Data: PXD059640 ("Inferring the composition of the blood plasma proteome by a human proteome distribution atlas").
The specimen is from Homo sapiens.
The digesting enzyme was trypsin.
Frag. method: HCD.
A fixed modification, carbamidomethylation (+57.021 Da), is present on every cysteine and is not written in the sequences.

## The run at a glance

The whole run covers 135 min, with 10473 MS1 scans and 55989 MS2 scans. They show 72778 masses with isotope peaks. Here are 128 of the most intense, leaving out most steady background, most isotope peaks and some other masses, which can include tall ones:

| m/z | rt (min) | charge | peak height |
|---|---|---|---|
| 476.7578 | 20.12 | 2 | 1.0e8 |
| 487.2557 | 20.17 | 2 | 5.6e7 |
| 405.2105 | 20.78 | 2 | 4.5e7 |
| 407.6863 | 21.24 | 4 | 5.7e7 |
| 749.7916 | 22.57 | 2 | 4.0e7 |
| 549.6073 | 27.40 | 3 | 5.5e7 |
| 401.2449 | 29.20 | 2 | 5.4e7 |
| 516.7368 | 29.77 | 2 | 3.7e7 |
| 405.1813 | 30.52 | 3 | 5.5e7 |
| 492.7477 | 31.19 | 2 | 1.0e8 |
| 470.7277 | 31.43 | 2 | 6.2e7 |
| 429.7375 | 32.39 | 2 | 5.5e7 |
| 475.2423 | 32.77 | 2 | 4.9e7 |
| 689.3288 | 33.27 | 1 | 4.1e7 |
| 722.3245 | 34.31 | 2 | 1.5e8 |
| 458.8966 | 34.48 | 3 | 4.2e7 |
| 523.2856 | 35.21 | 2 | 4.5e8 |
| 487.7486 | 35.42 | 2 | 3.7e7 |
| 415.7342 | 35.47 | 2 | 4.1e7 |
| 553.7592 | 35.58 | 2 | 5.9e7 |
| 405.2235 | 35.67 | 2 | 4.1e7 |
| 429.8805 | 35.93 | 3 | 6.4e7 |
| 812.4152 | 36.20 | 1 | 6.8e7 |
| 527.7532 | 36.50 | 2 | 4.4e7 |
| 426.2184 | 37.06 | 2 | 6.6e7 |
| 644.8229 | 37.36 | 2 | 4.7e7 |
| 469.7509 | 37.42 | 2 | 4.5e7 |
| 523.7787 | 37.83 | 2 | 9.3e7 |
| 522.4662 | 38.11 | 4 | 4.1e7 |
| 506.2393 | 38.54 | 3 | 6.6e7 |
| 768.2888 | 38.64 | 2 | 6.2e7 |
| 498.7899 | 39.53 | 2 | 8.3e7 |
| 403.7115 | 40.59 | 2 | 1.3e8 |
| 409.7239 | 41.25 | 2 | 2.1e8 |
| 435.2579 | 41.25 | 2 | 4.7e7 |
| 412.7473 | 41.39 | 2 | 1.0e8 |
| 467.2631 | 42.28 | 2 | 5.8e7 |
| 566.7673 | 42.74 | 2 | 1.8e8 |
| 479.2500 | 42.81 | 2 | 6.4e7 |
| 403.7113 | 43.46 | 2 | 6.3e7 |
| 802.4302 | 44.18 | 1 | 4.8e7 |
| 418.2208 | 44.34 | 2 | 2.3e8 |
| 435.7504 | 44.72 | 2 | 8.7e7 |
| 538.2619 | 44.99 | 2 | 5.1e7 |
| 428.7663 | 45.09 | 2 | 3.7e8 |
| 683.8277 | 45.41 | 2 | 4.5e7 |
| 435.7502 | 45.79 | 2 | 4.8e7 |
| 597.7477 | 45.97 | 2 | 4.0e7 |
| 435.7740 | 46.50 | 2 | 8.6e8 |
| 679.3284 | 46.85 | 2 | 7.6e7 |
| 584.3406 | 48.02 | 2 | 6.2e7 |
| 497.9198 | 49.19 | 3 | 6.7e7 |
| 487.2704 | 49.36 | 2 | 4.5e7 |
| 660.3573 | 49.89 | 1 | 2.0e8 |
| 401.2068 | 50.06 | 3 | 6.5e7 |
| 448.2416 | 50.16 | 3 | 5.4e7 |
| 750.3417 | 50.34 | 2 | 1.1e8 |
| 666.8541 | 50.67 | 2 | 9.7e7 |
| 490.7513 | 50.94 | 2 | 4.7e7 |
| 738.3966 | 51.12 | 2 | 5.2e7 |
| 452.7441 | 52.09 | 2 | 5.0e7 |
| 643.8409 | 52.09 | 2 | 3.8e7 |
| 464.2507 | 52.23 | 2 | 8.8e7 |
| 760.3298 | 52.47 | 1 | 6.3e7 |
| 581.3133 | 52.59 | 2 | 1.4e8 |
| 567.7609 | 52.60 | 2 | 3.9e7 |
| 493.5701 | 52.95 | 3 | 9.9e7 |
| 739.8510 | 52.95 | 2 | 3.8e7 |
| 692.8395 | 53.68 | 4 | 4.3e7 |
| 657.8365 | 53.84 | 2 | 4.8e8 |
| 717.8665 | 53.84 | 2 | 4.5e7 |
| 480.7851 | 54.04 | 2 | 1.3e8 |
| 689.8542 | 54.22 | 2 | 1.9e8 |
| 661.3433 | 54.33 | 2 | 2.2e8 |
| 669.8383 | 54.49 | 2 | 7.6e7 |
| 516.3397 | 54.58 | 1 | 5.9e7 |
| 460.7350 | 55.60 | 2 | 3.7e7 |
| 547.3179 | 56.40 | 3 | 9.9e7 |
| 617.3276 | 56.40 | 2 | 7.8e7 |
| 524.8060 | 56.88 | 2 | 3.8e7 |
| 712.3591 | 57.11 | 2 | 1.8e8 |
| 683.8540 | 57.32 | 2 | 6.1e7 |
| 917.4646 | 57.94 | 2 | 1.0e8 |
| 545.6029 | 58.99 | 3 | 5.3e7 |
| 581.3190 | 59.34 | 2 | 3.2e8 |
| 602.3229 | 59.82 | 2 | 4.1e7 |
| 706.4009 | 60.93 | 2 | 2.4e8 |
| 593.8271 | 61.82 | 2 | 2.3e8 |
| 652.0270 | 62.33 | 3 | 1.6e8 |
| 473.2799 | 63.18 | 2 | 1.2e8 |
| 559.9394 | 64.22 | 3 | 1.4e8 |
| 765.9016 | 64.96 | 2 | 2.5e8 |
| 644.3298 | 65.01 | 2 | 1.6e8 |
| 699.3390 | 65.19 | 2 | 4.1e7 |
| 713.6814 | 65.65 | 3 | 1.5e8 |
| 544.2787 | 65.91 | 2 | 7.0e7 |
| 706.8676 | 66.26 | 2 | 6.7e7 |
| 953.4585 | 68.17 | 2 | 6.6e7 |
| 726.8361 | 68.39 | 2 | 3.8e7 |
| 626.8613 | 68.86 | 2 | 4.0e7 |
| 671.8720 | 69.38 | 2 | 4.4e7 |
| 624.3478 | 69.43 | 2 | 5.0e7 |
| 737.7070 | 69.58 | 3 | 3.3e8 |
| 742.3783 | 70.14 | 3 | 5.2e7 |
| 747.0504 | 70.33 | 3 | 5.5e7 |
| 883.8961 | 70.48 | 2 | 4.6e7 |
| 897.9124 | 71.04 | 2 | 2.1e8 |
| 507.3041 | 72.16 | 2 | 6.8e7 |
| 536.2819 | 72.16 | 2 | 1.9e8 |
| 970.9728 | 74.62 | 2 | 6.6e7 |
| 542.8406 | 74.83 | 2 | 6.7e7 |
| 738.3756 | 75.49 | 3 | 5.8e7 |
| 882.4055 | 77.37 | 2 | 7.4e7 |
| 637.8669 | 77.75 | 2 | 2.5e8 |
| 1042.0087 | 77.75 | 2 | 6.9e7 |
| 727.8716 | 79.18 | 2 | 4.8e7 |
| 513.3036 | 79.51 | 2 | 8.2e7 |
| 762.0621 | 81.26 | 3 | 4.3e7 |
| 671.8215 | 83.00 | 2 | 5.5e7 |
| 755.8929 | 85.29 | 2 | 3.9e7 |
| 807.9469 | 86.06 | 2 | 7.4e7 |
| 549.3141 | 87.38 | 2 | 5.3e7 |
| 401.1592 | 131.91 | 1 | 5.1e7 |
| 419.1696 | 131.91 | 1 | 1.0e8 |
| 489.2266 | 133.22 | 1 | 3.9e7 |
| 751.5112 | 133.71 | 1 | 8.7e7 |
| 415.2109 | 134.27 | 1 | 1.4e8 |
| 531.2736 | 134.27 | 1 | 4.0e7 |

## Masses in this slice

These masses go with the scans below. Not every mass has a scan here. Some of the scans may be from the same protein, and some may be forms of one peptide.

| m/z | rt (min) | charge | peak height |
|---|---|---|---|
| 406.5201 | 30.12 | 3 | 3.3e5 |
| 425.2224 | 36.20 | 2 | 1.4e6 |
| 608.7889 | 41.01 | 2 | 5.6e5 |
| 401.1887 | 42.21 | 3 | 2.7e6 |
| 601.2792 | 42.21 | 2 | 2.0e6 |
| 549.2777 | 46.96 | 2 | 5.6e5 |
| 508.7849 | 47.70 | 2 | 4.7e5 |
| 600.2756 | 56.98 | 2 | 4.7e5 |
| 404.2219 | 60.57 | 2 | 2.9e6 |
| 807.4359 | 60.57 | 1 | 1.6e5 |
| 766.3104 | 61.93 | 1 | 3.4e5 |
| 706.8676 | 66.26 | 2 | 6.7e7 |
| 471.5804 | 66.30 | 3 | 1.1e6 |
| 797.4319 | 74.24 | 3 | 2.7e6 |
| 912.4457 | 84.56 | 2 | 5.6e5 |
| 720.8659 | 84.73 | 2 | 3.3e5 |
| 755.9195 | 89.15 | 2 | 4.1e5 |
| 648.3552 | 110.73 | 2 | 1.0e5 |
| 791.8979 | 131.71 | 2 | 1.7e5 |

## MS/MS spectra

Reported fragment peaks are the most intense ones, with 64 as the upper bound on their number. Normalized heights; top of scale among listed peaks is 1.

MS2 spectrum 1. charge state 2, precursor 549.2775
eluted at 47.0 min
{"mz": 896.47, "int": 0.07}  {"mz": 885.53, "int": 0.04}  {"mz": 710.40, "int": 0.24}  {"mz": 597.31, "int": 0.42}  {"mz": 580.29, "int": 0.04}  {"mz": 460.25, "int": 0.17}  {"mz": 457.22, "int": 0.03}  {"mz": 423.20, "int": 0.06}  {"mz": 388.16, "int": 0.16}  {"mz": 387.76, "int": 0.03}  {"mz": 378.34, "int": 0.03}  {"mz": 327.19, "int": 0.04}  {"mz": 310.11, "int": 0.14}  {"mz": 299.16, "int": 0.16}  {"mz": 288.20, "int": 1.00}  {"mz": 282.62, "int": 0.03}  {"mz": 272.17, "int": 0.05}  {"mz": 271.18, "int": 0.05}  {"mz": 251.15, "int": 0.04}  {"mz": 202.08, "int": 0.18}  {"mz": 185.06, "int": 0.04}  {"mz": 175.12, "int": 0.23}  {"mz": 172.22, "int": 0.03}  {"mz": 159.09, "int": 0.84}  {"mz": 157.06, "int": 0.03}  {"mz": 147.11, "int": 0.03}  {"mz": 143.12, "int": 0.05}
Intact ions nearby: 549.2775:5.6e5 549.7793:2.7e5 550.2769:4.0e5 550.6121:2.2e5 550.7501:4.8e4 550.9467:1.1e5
Putative peptide: SNWLHGDLR
Confidence: 0.99
Other possibilities: n/a
From: Methanethiol oxidase (SELENBP1, Q13228)
Interpreted peaks:
mz,ion
159.09,immonium W
175.12,y(1)
185.06,b(2)-NH3
202.08,b(2)
251.15,int LH
271.18,y(2)-NH3
288.20,y(2)
299.16,y(5)++
310.11,int HGD
388.16,b(3)
423.20,int LHGD
460.25,y(4)
580.29,y(5)-NH3
597.31,y(5)
710.40,y(6)
896.47,y(7)

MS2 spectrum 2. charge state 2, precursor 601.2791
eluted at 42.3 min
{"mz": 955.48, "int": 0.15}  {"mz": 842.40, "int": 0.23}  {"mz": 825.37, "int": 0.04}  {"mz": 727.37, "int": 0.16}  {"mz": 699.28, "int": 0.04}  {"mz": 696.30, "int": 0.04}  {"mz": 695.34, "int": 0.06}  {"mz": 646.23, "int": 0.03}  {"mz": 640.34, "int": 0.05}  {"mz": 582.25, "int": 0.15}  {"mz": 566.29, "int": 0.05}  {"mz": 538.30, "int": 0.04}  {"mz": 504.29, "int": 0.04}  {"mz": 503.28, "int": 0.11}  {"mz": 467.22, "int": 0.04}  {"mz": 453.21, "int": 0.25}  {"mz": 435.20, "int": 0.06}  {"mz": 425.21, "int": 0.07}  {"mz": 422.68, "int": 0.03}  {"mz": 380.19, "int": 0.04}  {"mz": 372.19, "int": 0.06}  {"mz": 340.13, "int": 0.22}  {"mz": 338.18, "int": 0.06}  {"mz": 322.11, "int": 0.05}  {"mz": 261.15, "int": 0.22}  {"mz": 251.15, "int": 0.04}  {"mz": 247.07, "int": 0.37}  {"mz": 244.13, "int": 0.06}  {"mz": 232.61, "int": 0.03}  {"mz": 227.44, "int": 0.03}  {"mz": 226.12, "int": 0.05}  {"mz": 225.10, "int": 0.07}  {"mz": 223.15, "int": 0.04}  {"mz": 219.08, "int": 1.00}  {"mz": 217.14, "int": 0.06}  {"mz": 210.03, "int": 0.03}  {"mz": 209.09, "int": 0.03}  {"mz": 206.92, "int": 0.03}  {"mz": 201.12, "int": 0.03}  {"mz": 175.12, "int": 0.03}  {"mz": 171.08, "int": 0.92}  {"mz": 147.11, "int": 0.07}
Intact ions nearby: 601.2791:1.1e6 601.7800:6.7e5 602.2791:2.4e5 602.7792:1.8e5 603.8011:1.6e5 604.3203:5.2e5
Putative peptide: DMLDSHLENK
Confidence: 0.99
Other possibilities: n/a
From: NIF3-like protein 1 (NIF3L1, Q9GZT8)
Interpreted peaks:
mz,ion
147.11,y(1)
219.08,a(2)
223.15,int HL-CO
225.10,int SH
244.13,y(2)-NH3
247.07,b(2)
251.15,int HL
261.15,y(2)
322.11,int DSH-H2O
338.18,int SHL
340.13,int DSH
372.19,y(3)-H2O
380.19,int HLE
453.21,int LDSH
467.22,int SHLE
503.28,y(4)
640.34,y(5)
699.28,b(6)
727.37,y(6)
825.37,y(7)-NH3
842.40,y(7)
955.48,y(8)

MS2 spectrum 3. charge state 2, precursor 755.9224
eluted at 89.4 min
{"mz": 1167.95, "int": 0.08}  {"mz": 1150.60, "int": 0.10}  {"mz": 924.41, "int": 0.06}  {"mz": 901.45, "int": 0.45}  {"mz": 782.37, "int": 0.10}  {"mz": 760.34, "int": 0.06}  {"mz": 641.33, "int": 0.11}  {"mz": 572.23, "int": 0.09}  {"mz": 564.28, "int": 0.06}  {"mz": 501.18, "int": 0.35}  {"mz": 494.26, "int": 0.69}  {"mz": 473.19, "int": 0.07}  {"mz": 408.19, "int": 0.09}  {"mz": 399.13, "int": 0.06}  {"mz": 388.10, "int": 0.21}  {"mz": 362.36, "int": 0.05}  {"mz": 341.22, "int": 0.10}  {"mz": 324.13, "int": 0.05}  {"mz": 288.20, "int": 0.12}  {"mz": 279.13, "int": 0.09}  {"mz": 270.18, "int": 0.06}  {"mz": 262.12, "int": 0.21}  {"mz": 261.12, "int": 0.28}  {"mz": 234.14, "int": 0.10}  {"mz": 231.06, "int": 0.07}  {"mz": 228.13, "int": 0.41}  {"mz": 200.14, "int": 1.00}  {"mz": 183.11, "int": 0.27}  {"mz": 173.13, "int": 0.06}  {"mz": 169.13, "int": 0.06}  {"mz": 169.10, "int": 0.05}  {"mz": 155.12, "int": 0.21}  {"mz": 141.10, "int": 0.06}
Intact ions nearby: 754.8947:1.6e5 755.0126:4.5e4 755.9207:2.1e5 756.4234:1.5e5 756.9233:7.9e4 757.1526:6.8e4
Putative peptide: NIIGVIPYFPYSK
Confidence: 0.98
Other possibilities: n/a
From: Phosphoribosyl pyrophosphate synthase-associated protein 1 (PRPSAP1, Q14558)
Interpreted peaks:
mz,ion
200.14,a(2)
228.13,b(2)
234.14,y(2)
261.12,int PY
270.18,int IGV
341.22,b(3)
408.19,int PYF
494.26,y(4)
641.33,y(5)
901.45,y(7)

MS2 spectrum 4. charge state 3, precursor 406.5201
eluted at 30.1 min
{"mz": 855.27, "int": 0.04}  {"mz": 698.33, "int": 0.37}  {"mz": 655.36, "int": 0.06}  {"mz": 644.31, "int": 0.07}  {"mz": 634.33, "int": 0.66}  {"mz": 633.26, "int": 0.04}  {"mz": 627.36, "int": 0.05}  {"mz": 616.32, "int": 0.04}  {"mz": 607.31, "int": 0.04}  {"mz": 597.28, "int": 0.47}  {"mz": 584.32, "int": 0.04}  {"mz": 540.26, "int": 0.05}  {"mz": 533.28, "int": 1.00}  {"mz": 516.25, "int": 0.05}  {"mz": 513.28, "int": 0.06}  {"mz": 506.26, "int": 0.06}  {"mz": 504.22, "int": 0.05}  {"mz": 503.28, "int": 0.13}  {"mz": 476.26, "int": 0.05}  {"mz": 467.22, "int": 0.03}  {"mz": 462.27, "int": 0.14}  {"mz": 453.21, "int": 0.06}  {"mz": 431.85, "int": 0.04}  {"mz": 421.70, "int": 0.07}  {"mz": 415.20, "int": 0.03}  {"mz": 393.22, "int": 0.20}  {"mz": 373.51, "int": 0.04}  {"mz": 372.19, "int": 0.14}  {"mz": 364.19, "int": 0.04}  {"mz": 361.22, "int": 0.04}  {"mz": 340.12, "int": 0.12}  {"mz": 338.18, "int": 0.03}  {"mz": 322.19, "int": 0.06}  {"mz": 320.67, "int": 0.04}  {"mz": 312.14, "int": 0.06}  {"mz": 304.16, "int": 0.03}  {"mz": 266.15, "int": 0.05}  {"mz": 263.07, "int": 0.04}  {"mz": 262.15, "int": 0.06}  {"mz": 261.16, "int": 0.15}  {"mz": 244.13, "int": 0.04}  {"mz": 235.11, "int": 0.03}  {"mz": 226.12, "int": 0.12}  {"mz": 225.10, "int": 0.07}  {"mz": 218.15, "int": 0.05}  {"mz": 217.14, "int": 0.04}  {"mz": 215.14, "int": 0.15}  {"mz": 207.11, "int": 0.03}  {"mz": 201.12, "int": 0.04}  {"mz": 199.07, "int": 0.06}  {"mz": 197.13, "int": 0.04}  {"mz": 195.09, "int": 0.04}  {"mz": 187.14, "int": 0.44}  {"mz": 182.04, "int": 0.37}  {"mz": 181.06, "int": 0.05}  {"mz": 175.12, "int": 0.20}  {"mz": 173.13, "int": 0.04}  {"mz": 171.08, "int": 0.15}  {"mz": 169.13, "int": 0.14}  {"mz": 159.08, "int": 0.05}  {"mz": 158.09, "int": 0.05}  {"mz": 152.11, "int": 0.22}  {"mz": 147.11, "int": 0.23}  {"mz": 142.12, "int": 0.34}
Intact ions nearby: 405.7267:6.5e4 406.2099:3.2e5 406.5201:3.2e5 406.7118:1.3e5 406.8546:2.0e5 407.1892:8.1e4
Against scan 2, this peptide measures about 15.99 Da heavier. The peaks in common include scan 2's y(1), y(2) and y(4). Shifted by that mass: that scan's b(2) to 263.07.
Putative peptide: DM[+15.9949]LDSHLENK
Confidence: 0.90
Other possibilities: n/a
From: NIF3-like protein 1 (NIF3L1, Q9GZT8)
Interpreted peaks:
mz,ion
147.11,y(1)
199.07,b(2)-CH4SO
244.13,y(2)-NH3
261.16,y(2)
263.07,b(2)
320.67,y(5)++
364.19,y(6)++
372.19,y(3)-H2O
421.70,y(7)++
503.28,y(4)

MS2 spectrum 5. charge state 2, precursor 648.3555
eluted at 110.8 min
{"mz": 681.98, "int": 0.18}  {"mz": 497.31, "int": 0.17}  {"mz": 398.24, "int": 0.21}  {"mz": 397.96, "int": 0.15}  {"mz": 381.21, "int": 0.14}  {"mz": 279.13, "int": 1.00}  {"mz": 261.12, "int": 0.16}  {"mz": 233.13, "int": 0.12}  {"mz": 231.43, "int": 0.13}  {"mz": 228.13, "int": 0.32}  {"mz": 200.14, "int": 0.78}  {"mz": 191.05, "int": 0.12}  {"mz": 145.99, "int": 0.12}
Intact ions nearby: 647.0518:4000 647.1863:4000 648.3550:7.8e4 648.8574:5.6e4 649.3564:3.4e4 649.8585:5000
Putative peptide: NIIGVIPYFPY
Confidence: 0.90
Other possibilities: n/a
From: Phosphoribosyl pyrophosphate synthase-associated protein 1 (PRPSAP1, Q14558)
Interpreted peaks:
mz,ion
200.14,a(2)
228.13,b(2)
261.12,y(2)-H2O
279.13,y(2)
381.21,b(4)-NH3
398.24,b(4)
497.31,b(5)

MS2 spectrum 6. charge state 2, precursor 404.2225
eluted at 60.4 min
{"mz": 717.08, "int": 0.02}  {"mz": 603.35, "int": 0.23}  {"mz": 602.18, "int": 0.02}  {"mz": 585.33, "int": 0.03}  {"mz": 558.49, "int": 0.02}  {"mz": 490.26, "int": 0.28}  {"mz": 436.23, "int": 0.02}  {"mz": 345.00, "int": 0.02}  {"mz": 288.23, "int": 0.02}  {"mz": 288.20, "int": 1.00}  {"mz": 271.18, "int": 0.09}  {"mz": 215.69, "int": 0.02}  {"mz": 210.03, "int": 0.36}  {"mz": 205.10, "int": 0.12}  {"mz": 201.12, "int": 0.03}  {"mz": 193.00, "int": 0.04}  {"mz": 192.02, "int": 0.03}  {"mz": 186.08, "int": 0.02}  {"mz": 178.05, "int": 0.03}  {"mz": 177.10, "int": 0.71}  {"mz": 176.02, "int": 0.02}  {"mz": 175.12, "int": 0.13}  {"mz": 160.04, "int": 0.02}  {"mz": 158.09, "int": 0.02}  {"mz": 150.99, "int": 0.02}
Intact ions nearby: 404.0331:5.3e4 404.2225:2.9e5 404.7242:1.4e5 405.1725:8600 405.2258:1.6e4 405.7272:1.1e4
Putative peptide: GFLSDLR
Confidence: 0.98
Other possibilities: n/a
From: NIF3-like protein 1 (NIF3L1, Q9GZT8)
Interpreted peaks:
mz,ion
158.09,y(1)-NH3
175.12,y(1)
177.10,a(2)
201.12,int LS
205.10,b(2)
271.18,y(2)-NH3
288.20,y(2)
490.26,y(4)
585.33,y(5)-H2O
603.35,y(5)

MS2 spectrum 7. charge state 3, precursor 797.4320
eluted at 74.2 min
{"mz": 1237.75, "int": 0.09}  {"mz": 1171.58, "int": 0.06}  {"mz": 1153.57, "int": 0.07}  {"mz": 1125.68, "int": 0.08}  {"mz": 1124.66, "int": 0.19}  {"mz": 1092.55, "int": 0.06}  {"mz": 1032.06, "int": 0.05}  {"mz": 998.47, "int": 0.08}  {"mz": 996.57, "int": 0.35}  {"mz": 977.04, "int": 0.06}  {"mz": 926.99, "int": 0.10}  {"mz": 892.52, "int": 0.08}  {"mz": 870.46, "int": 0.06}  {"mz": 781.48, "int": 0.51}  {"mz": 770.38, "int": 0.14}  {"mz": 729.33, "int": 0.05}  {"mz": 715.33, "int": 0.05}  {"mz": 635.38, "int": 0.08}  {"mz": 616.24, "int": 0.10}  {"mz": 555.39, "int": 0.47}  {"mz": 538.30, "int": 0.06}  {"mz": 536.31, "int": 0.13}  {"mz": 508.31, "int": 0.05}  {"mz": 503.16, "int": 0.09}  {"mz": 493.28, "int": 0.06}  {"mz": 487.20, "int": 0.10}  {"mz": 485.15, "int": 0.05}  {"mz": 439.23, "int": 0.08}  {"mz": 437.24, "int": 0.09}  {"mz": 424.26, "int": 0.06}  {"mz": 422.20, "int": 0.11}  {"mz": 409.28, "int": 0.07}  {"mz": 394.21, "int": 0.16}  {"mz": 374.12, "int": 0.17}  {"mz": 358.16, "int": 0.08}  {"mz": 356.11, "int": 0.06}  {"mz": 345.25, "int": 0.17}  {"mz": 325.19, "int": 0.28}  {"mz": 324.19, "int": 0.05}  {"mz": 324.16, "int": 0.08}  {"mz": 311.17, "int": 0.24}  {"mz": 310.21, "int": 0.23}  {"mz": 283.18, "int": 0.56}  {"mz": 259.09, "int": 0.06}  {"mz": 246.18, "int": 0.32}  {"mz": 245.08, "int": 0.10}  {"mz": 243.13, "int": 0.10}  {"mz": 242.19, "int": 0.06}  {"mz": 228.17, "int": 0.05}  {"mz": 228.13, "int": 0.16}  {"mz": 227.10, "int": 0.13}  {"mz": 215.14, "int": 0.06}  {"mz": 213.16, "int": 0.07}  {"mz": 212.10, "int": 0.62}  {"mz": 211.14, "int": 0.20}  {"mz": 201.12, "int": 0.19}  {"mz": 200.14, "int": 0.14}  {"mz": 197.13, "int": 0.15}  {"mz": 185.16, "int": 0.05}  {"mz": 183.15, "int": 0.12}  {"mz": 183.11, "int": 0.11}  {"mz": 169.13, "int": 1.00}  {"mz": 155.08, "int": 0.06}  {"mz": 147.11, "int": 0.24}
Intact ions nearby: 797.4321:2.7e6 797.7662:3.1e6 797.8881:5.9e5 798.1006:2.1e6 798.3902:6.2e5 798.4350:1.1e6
Putative peptide: GGPVQVLEDEELKSQPEPLVVK
Confidence: 0.99
Other possibilities: n/a
From: Methanethiol oxidase (SELENBP1, Q13228)
Interpreted peaks:
mz,ion
147.11,y(1)
212.10,b(3)
228.17,y(2)-H2O
246.18,y(2)
283.18,a(4)
310.21,int PLV
311.17,b(4)
324.16,int PEP
325.19,int PVQ
345.25,y(3)
356.11,int EDE-H2O
358.16,int LED
374.12,int EDE
409.28,int PLVV
422.20,b(5)-NH3
424.26,int PVQV
437.24,int PEPL
439.23,b(5)
487.20,int LEDE
503.16,int EDEE
536.31,int PEPLV
538.30,b(6)
555.39,y(5)
635.38,int PEPLVV
781.48,y(7)
870.46,y(15)++
892.52,y(8)-NH3
926.99,y(16)++
996.57,y(9)
1032.06,y(18)-NH3++
1124.66,y(10)
1237.75,y(11)

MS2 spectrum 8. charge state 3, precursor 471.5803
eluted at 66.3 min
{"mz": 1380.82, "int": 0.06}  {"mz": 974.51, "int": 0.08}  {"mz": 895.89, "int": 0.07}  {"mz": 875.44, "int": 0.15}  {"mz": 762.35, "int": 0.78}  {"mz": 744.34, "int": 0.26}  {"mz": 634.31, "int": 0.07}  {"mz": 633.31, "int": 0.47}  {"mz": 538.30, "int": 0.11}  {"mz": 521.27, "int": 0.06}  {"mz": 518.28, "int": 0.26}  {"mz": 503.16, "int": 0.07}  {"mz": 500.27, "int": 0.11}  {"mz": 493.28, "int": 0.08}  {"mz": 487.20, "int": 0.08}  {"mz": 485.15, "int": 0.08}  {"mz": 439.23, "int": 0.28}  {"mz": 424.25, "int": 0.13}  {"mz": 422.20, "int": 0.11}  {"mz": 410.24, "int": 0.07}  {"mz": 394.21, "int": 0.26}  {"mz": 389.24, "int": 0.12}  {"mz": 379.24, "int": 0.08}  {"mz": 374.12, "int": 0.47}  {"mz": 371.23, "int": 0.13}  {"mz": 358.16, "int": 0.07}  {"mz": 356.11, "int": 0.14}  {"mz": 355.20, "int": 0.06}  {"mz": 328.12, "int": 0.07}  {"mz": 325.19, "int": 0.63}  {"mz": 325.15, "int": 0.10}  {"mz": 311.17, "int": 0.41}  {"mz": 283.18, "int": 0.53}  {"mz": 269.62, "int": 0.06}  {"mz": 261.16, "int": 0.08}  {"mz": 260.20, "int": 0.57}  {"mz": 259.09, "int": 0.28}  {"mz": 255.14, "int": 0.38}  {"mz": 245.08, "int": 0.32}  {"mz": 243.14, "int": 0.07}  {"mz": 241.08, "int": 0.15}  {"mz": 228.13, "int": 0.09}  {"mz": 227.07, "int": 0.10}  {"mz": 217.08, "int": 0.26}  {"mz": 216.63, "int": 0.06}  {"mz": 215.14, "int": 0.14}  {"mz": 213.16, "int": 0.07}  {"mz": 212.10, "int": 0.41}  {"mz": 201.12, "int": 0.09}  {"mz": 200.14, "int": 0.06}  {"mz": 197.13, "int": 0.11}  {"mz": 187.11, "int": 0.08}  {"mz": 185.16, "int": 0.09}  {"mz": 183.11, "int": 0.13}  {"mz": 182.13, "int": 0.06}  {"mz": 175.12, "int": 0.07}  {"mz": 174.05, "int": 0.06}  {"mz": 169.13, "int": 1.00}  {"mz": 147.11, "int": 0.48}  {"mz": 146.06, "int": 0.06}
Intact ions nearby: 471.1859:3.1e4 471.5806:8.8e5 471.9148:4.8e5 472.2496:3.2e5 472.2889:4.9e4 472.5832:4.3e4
Relative to scan 7, the neutral mass is about 977.56 Da lighter. Recurring here: that scan's b(3), b(4), b(5), b(6) and y(1). Shifted by that mass: that scan's y(11) to 260.20 (y(2) here).
Putative peptide: GGPVQVLEDEELK
Confidence: 0.99
Other possibilities: n/a
From: Methanethiol oxidase (SELENBP1, Q13228)
Interpreted peaks:
mz,ion
147.11,y(1)
169.13,int PV-CO
185.16,int VL-CO
197.13,int PV
200.14,int VQ-CO
212.10,b(3)
213.16,int VL
215.14,int LE-CO
217.08,int ED-CO
227.07,int ED-H2O
228.13,int VQ
241.08,int EE-H2O
243.14,int LE
245.08,int ED
259.09,int EE
260.20,y(2)
283.18,a(4)
311.17,b(4)
325.19,int PVQ
356.11,int EDE-H2O
358.16,int LED
371.23,y(3)-H2O
374.12,int EDE
389.24,y(3)
422.20,b(5)-NH3
424.25,int PVQV
439.23,b(5)
487.20,int LEDE
500.27,y(4)-H2O
503.16,int EDEE
518.28,y(4)
521.27,b(6)-NH3
538.30,b(6)
633.31,y(5)
744.34,y(6)-H2O
762.35,y(6)
875.44,y(7)
974.51,y(8)

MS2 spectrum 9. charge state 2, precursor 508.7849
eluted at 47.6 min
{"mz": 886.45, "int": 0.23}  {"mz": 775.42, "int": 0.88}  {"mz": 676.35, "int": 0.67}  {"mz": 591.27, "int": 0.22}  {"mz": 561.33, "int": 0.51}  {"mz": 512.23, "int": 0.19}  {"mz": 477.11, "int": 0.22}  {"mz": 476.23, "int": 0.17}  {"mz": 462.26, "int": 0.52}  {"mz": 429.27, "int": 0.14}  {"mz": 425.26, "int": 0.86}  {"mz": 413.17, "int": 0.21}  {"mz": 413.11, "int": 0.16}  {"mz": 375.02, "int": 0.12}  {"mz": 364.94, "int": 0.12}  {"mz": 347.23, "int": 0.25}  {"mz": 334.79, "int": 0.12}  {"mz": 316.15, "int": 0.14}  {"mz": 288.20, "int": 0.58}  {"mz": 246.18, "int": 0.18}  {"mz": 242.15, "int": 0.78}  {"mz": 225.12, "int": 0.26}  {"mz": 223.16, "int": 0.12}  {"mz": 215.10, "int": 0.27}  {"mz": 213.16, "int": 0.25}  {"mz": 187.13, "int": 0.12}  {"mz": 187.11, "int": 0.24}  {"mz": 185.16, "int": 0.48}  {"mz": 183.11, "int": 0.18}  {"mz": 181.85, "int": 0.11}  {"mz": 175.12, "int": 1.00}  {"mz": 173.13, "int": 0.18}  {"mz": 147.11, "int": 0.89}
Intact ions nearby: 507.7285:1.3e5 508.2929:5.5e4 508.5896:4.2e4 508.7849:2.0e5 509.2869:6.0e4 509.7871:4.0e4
Putative peptide: LQVDVDTVK
Confidence: 0.99
Other possibilities: n/a
From: Methanethiol oxidase (SELENBP1, Q13228)
Interpreted peaks:
mz,ion
147.11,y(1)
187.11,int VD-CO
215.10,int VD
225.12,b(2)-NH3
242.15,b(2)
246.18,y(2)
316.15,int VDT
347.23,y(3)
462.26,y(4)
561.33,y(5)
676.35,y(6)
775.42,y(7)
886.45,y(8)-NH3

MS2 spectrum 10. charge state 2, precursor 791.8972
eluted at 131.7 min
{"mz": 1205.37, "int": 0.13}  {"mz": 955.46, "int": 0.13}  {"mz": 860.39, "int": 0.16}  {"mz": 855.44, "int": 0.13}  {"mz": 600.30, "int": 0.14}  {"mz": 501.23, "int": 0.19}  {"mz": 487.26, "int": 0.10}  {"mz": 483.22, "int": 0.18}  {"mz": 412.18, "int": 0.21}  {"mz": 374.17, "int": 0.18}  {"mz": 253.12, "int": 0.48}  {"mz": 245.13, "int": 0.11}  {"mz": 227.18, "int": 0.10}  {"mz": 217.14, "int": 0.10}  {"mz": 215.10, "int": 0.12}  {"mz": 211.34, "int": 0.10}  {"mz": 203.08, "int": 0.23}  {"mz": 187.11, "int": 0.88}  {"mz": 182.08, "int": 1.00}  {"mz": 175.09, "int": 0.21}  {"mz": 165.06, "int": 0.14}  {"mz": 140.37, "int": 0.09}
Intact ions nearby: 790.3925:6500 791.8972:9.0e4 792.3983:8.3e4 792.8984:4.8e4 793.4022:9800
Putative peptide: DVNTAVMELLIMAY
Confidence: 0.90
Other possibilities: n/a
From: Phosphoribosyl pyrophosphate synthase-associated protein 1 (PRPSAP1, Q14558)
Interpreted peaks:
mz,ion
175.09,int MA-CO
182.08,y(1)
187.11,a(2)
203.08,int MA
215.10,b(2)
217.14,int IM-CO
227.18,int LL
245.13,int IM
253.12,y(2)
374.17,int MEL
412.18,b(4)-H2O
483.22,b(5)-H2O
501.23,b(5)
600.30,b(6)
955.46,b(9)-H2O

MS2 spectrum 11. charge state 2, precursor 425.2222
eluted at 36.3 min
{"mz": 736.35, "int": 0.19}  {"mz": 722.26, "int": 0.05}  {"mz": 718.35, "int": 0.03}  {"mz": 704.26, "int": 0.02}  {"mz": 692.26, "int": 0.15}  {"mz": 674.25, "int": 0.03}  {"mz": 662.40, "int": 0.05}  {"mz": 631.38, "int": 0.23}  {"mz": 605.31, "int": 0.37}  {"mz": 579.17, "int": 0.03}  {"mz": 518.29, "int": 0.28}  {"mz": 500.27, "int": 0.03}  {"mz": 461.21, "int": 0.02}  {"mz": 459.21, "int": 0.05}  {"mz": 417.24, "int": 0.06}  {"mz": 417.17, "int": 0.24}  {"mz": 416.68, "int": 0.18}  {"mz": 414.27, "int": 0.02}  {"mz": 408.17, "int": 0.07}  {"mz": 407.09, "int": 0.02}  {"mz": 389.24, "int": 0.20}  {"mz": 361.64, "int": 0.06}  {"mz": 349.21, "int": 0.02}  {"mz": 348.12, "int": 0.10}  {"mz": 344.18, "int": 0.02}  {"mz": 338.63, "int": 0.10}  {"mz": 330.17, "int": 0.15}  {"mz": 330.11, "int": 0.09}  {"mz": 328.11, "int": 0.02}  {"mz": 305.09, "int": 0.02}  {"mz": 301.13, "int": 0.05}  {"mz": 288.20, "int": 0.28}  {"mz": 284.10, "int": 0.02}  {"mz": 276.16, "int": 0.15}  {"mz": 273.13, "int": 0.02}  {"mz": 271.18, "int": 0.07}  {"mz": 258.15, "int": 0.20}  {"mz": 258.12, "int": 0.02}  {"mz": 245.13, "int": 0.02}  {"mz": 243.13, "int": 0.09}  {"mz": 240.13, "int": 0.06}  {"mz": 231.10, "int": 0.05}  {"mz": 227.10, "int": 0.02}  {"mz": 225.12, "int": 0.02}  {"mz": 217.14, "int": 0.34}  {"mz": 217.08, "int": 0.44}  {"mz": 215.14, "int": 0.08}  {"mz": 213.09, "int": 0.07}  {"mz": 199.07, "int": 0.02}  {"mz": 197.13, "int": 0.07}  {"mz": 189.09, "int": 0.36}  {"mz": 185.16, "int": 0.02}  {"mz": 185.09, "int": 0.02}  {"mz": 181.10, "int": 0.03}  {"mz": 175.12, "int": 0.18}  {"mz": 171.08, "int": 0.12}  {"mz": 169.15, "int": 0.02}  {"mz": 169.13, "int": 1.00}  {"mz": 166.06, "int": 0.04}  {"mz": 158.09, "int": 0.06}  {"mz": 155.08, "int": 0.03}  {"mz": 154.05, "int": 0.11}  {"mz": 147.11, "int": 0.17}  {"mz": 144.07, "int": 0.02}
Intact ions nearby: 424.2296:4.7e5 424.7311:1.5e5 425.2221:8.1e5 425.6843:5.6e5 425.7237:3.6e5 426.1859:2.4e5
Putative peptide: LMSELEK
Confidence: 0.99
Other possibilities: n/a
From: Spectrin alpha chain, erythrocytic 1 (SPTA1, P02549)
Interpreted peaks:
mz,ion
147.11,y(1)
217.14,a(2)
245.13,b(2)
258.15,y(2)-H2O
276.16,y(2)
330.11,int MSE-H2O
348.12,int MSE
389.24,y(3)
459.21,int SELE
461.21,b(4)
500.27,y(4)-H2O
605.31,y(5)
718.35,y(6)-H2O
736.35,y(6)
Likely co-fragmented peptide: SEITELR/2 at m/z 424.23, with y(1) 175.12, b(2) 217.08, y(2) 288.20, b(3) 330.17, y(3) 417.24, y(4) 518.29, y(5) 631.38

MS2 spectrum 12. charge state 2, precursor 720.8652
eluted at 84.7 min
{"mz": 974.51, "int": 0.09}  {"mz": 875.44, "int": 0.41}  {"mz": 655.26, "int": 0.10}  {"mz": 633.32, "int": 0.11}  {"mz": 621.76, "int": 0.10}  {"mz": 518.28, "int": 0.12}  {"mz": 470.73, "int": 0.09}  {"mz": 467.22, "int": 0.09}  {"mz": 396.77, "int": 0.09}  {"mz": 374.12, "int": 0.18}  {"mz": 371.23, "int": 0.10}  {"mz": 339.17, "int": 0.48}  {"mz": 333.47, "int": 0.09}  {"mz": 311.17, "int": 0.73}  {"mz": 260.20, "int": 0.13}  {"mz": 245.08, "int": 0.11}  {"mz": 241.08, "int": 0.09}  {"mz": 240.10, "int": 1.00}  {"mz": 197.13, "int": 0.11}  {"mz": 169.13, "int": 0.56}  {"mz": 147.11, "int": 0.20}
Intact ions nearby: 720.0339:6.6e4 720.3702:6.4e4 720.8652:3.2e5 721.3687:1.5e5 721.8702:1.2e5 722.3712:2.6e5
Compared with scan 8, this peptide measures about 28.00 Da heavier. Recurring here: scan 8's y(1), y(2), y(4), y(5), y(7) and y(8). Moved by the same mass: scan 8's b(3) to 240.10, b(4) to 339.17, b(5) to 467.22.
Putative peptide: [+27.9949]-GGPVQVLEDEELK
Confidence: 0.90
Other possibilities: n/a
From: Methanethiol oxidase (SELENBP1, Q13228)
Interpreted peaks:
mz,ion
147.11,y(1)
169.13,int PV-CO
197.13,int PV
240.10,b(3)
245.08,int ED
260.20,y(2)
311.17,a(4)
339.17,b(4)
371.23,y(3)-H2O
374.12,int EDE
467.22,b(5)
518.28,y(4)
633.32,y(5)
875.44,y(7)
974.51,y(8)

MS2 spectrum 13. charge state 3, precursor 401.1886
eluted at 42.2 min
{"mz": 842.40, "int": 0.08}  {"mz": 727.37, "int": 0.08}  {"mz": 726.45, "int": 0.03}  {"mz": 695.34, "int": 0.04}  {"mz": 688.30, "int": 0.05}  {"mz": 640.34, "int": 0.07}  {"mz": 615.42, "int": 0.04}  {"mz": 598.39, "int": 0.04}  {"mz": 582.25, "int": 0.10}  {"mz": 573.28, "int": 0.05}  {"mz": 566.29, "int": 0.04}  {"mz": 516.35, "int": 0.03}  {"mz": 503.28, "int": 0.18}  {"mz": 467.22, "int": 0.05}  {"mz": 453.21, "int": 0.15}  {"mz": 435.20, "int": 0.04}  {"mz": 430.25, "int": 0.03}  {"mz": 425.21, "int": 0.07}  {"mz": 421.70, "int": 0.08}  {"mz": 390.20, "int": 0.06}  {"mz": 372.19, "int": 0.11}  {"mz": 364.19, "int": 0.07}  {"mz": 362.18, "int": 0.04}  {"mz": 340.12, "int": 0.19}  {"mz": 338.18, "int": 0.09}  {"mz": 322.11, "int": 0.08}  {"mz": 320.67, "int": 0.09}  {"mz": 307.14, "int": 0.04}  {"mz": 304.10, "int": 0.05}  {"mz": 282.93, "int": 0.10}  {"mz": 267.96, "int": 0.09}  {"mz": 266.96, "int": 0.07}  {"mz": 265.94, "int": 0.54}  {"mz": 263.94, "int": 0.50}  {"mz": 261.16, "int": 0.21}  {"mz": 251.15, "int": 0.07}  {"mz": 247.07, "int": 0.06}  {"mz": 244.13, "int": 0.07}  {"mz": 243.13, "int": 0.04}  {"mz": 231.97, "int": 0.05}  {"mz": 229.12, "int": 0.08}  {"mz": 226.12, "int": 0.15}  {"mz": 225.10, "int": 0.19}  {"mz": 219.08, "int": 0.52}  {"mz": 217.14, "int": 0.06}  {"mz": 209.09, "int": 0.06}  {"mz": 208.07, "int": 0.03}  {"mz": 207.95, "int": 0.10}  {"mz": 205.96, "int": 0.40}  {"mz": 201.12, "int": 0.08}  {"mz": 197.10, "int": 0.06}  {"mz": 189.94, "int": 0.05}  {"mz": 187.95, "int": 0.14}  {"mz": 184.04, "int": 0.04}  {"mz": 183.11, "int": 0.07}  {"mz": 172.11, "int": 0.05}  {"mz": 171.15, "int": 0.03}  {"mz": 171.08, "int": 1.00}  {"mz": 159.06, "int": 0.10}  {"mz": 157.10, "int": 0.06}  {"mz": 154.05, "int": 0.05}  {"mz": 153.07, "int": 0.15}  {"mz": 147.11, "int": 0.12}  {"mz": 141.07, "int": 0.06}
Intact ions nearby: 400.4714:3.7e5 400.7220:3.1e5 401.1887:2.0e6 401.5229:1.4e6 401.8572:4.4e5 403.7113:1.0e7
Same neutral mass as scan 2, in a different charge state and at about the same time. Recurring here: scan 2's b(2), y(1), y(2), y(4), y(5), y(6) and y(7).
Putative peptide: DMLDSHLENK
Confidence: 0.99
Other possibilities: n/a
From: NIF3-like protein 1 (NIF3L1, Q9GZT8)
Interpreted peaks:
mz,ion
147.11,y(1)
219.08,a(2)
244.13,y(2)-NH3
247.07,b(2)
261.16,y(2)
320.67,y(5)++
322.11,int DSH-H2O
338.18,int SHL
340.12,int DSH
364.19,y(6)++
372.19,y(3)-H2O
390.20,y(3)
421.70,y(7)++
453.21,int LDSH
467.22,int SHLE
503.28,y(4)
640.34,y(5)
727.37,y(6)
842.40,y(7)

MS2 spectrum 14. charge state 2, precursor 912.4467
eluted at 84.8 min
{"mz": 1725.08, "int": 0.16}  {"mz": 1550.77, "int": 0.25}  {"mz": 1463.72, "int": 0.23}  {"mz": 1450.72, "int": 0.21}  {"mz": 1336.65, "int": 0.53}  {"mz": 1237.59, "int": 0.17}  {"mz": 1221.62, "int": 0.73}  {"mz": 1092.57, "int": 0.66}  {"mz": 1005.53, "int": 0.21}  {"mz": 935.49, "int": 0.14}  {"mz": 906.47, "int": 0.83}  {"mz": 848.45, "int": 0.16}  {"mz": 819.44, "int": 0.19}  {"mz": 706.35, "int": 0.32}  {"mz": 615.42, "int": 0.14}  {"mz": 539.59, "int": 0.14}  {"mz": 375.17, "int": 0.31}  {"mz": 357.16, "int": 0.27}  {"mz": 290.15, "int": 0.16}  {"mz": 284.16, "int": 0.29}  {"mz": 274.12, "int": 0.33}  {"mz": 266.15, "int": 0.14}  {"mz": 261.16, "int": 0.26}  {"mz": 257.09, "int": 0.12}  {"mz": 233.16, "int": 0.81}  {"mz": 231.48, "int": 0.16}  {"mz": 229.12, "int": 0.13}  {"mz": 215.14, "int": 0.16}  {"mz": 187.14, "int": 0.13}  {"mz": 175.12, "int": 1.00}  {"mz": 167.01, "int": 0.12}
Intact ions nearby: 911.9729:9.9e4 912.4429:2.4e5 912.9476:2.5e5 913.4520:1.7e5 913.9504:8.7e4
Putative peptide: LCTLDESVSLATMIDR
Confidence: 0.99
Other possibilities: n/a
From: NIF3-like protein 1 (NIF3L1, Q9GZT8)
Interpreted peaks:
mz,ion
175.12,y(1)
187.14,int TL-CO
215.14,int TL
229.12,int LD
274.12,b(2)
290.15,y(2)
357.16,b(3)-H2O
375.17,b(3)
706.35,y(6)
819.44,y(7)
906.47,y(8)
1005.53,y(9)
1092.57,y(10)
1221.62,y(11)
1336.65,y(12)
1550.77,y(14)

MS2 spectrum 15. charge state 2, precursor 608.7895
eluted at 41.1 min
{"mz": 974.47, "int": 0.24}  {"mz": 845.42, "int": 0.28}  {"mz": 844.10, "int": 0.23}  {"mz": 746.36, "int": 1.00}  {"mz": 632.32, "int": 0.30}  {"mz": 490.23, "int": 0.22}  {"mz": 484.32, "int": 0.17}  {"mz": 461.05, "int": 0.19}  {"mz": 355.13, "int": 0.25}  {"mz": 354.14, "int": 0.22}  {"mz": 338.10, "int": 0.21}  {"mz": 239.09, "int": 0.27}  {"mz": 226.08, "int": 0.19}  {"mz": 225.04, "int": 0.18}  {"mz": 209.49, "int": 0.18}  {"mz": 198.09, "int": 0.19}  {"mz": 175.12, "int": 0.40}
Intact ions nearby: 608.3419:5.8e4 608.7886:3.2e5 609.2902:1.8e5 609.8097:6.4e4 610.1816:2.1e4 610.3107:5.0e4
Putative peptide: QNEVNAAWER
Confidence: 0.99
Other possibilities: n/a
From: Spectrin alpha chain, erythrocytic 1 (SPTA1, P02549)
Interpreted peaks:
mz,ion
175.12,y(1)
226.08,b(2)-NH3
354.14,b(3)-H2O
355.13,b(3)-NH3
490.23,y(3)
632.32,y(5)
746.36,y(6)
845.42,y(7)
974.47,y(8)

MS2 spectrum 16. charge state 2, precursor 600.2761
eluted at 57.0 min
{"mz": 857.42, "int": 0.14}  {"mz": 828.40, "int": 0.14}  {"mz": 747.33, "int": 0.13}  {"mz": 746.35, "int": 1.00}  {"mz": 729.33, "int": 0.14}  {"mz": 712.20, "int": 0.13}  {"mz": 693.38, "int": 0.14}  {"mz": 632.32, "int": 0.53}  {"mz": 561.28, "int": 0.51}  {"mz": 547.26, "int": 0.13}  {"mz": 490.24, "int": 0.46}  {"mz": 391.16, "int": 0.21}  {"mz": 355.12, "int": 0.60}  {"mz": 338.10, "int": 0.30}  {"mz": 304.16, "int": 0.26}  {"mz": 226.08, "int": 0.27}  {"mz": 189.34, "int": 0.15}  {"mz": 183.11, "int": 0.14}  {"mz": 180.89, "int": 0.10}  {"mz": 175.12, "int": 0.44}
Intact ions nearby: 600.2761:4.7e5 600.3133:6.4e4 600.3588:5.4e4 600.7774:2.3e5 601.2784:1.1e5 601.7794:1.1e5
Compared with scan 15, this peptide measures about 17.03 Da lighter. The peaks in common include scan 15's y(1), y(3), y(5) and y(6).
Putative peptide: [-17.0265]-QNEVNAAWER
Confidence: 0.99
Other possibilities: n/a
From: Spectrin alpha chain, erythrocytic 1 (SPTA1, P02549)
Interpreted peaks:
mz,ion
175.12,y(1)
226.08,b(2)
304.16,y(2)
338.10,b(3)-NH3
355.12,b(3)
490.24,y(3)
561.28,y(4)
632.32,y(5)
729.33,y(6)-NH3
746.35,y(6)
828.40,y(7)-NH3

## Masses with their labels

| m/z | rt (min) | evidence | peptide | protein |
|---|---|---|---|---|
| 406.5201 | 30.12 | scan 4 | DM[+15.9949]LDSHLENK | NIF3L1 |
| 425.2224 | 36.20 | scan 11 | LMSELEK | SPTA1 |
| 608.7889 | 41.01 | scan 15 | QNEVNAAWER | SPTA1 |
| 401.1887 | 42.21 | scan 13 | DMLDSHLENK | NIF3L1 |
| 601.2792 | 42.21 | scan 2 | DMLDSHLENK | NIF3L1 |
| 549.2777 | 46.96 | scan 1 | SNWLHGDLR | SELENBP1 |
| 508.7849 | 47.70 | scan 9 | LQVDVDTVK | SELENBP1 |
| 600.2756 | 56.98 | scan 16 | [-17.0265]-QNEVNAAWER | SPTA1 |
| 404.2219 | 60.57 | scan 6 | GFLSDLR | NIF3L1 |
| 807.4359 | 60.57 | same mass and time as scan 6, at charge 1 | GFLSDLR | NIF3L1 |
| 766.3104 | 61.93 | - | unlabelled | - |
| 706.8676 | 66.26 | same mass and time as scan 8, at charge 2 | GGPVQVLEDEELK | SELENBP1 |
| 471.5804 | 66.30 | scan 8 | GGPVQVLEDEELK | SELENBP1 |
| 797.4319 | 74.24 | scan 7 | GGPVQVLEDEELKSQPEPLVVK | SELENBP1 |
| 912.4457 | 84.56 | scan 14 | LCTLDESVSLATMIDR | NIF3L1 |
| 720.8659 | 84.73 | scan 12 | [+27.9949]-GGPVQVLEDEELK | SELENBP1 |
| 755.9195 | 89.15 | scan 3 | NIIGVIPYFPYSK | PRPSAP1 |
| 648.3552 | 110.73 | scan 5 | NIIGVIPYFPY | PRPSAP1 |
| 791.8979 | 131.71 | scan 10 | DVNTAVMELLIMAY | PRPSAP1 |

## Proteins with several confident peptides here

- Scans 1, 7, 8, 9 and 12: 4 peptides of Methanethiol oxidase (SELENBP1, Q13228). These scans cover residues 325-333, 358-379 and 425-433 of its 472 residues.
- Scans 2, 4, 6, 13 and 14: 3 peptides of NIF3-like protein 1 (NIF3L1, Q9GZT8). These scans cover residues 253-268 and 345-361 of its 377 residues.
- Scans 3, 5 and 10: 3 peptides of Phosphoribosyl pyrophosphate synthase-associated protein 1 (PRPSAP1, Q14558). These scans cover residues 69-82 and 91-103 of its 356 residues.
- Scans 11, 15 and 16: 2 peptides of Spectrin alpha chain, erythrocytic 1 (SPTA1, P02549). These scans cover residues 107-113 and 239-248 of its 2419 residues.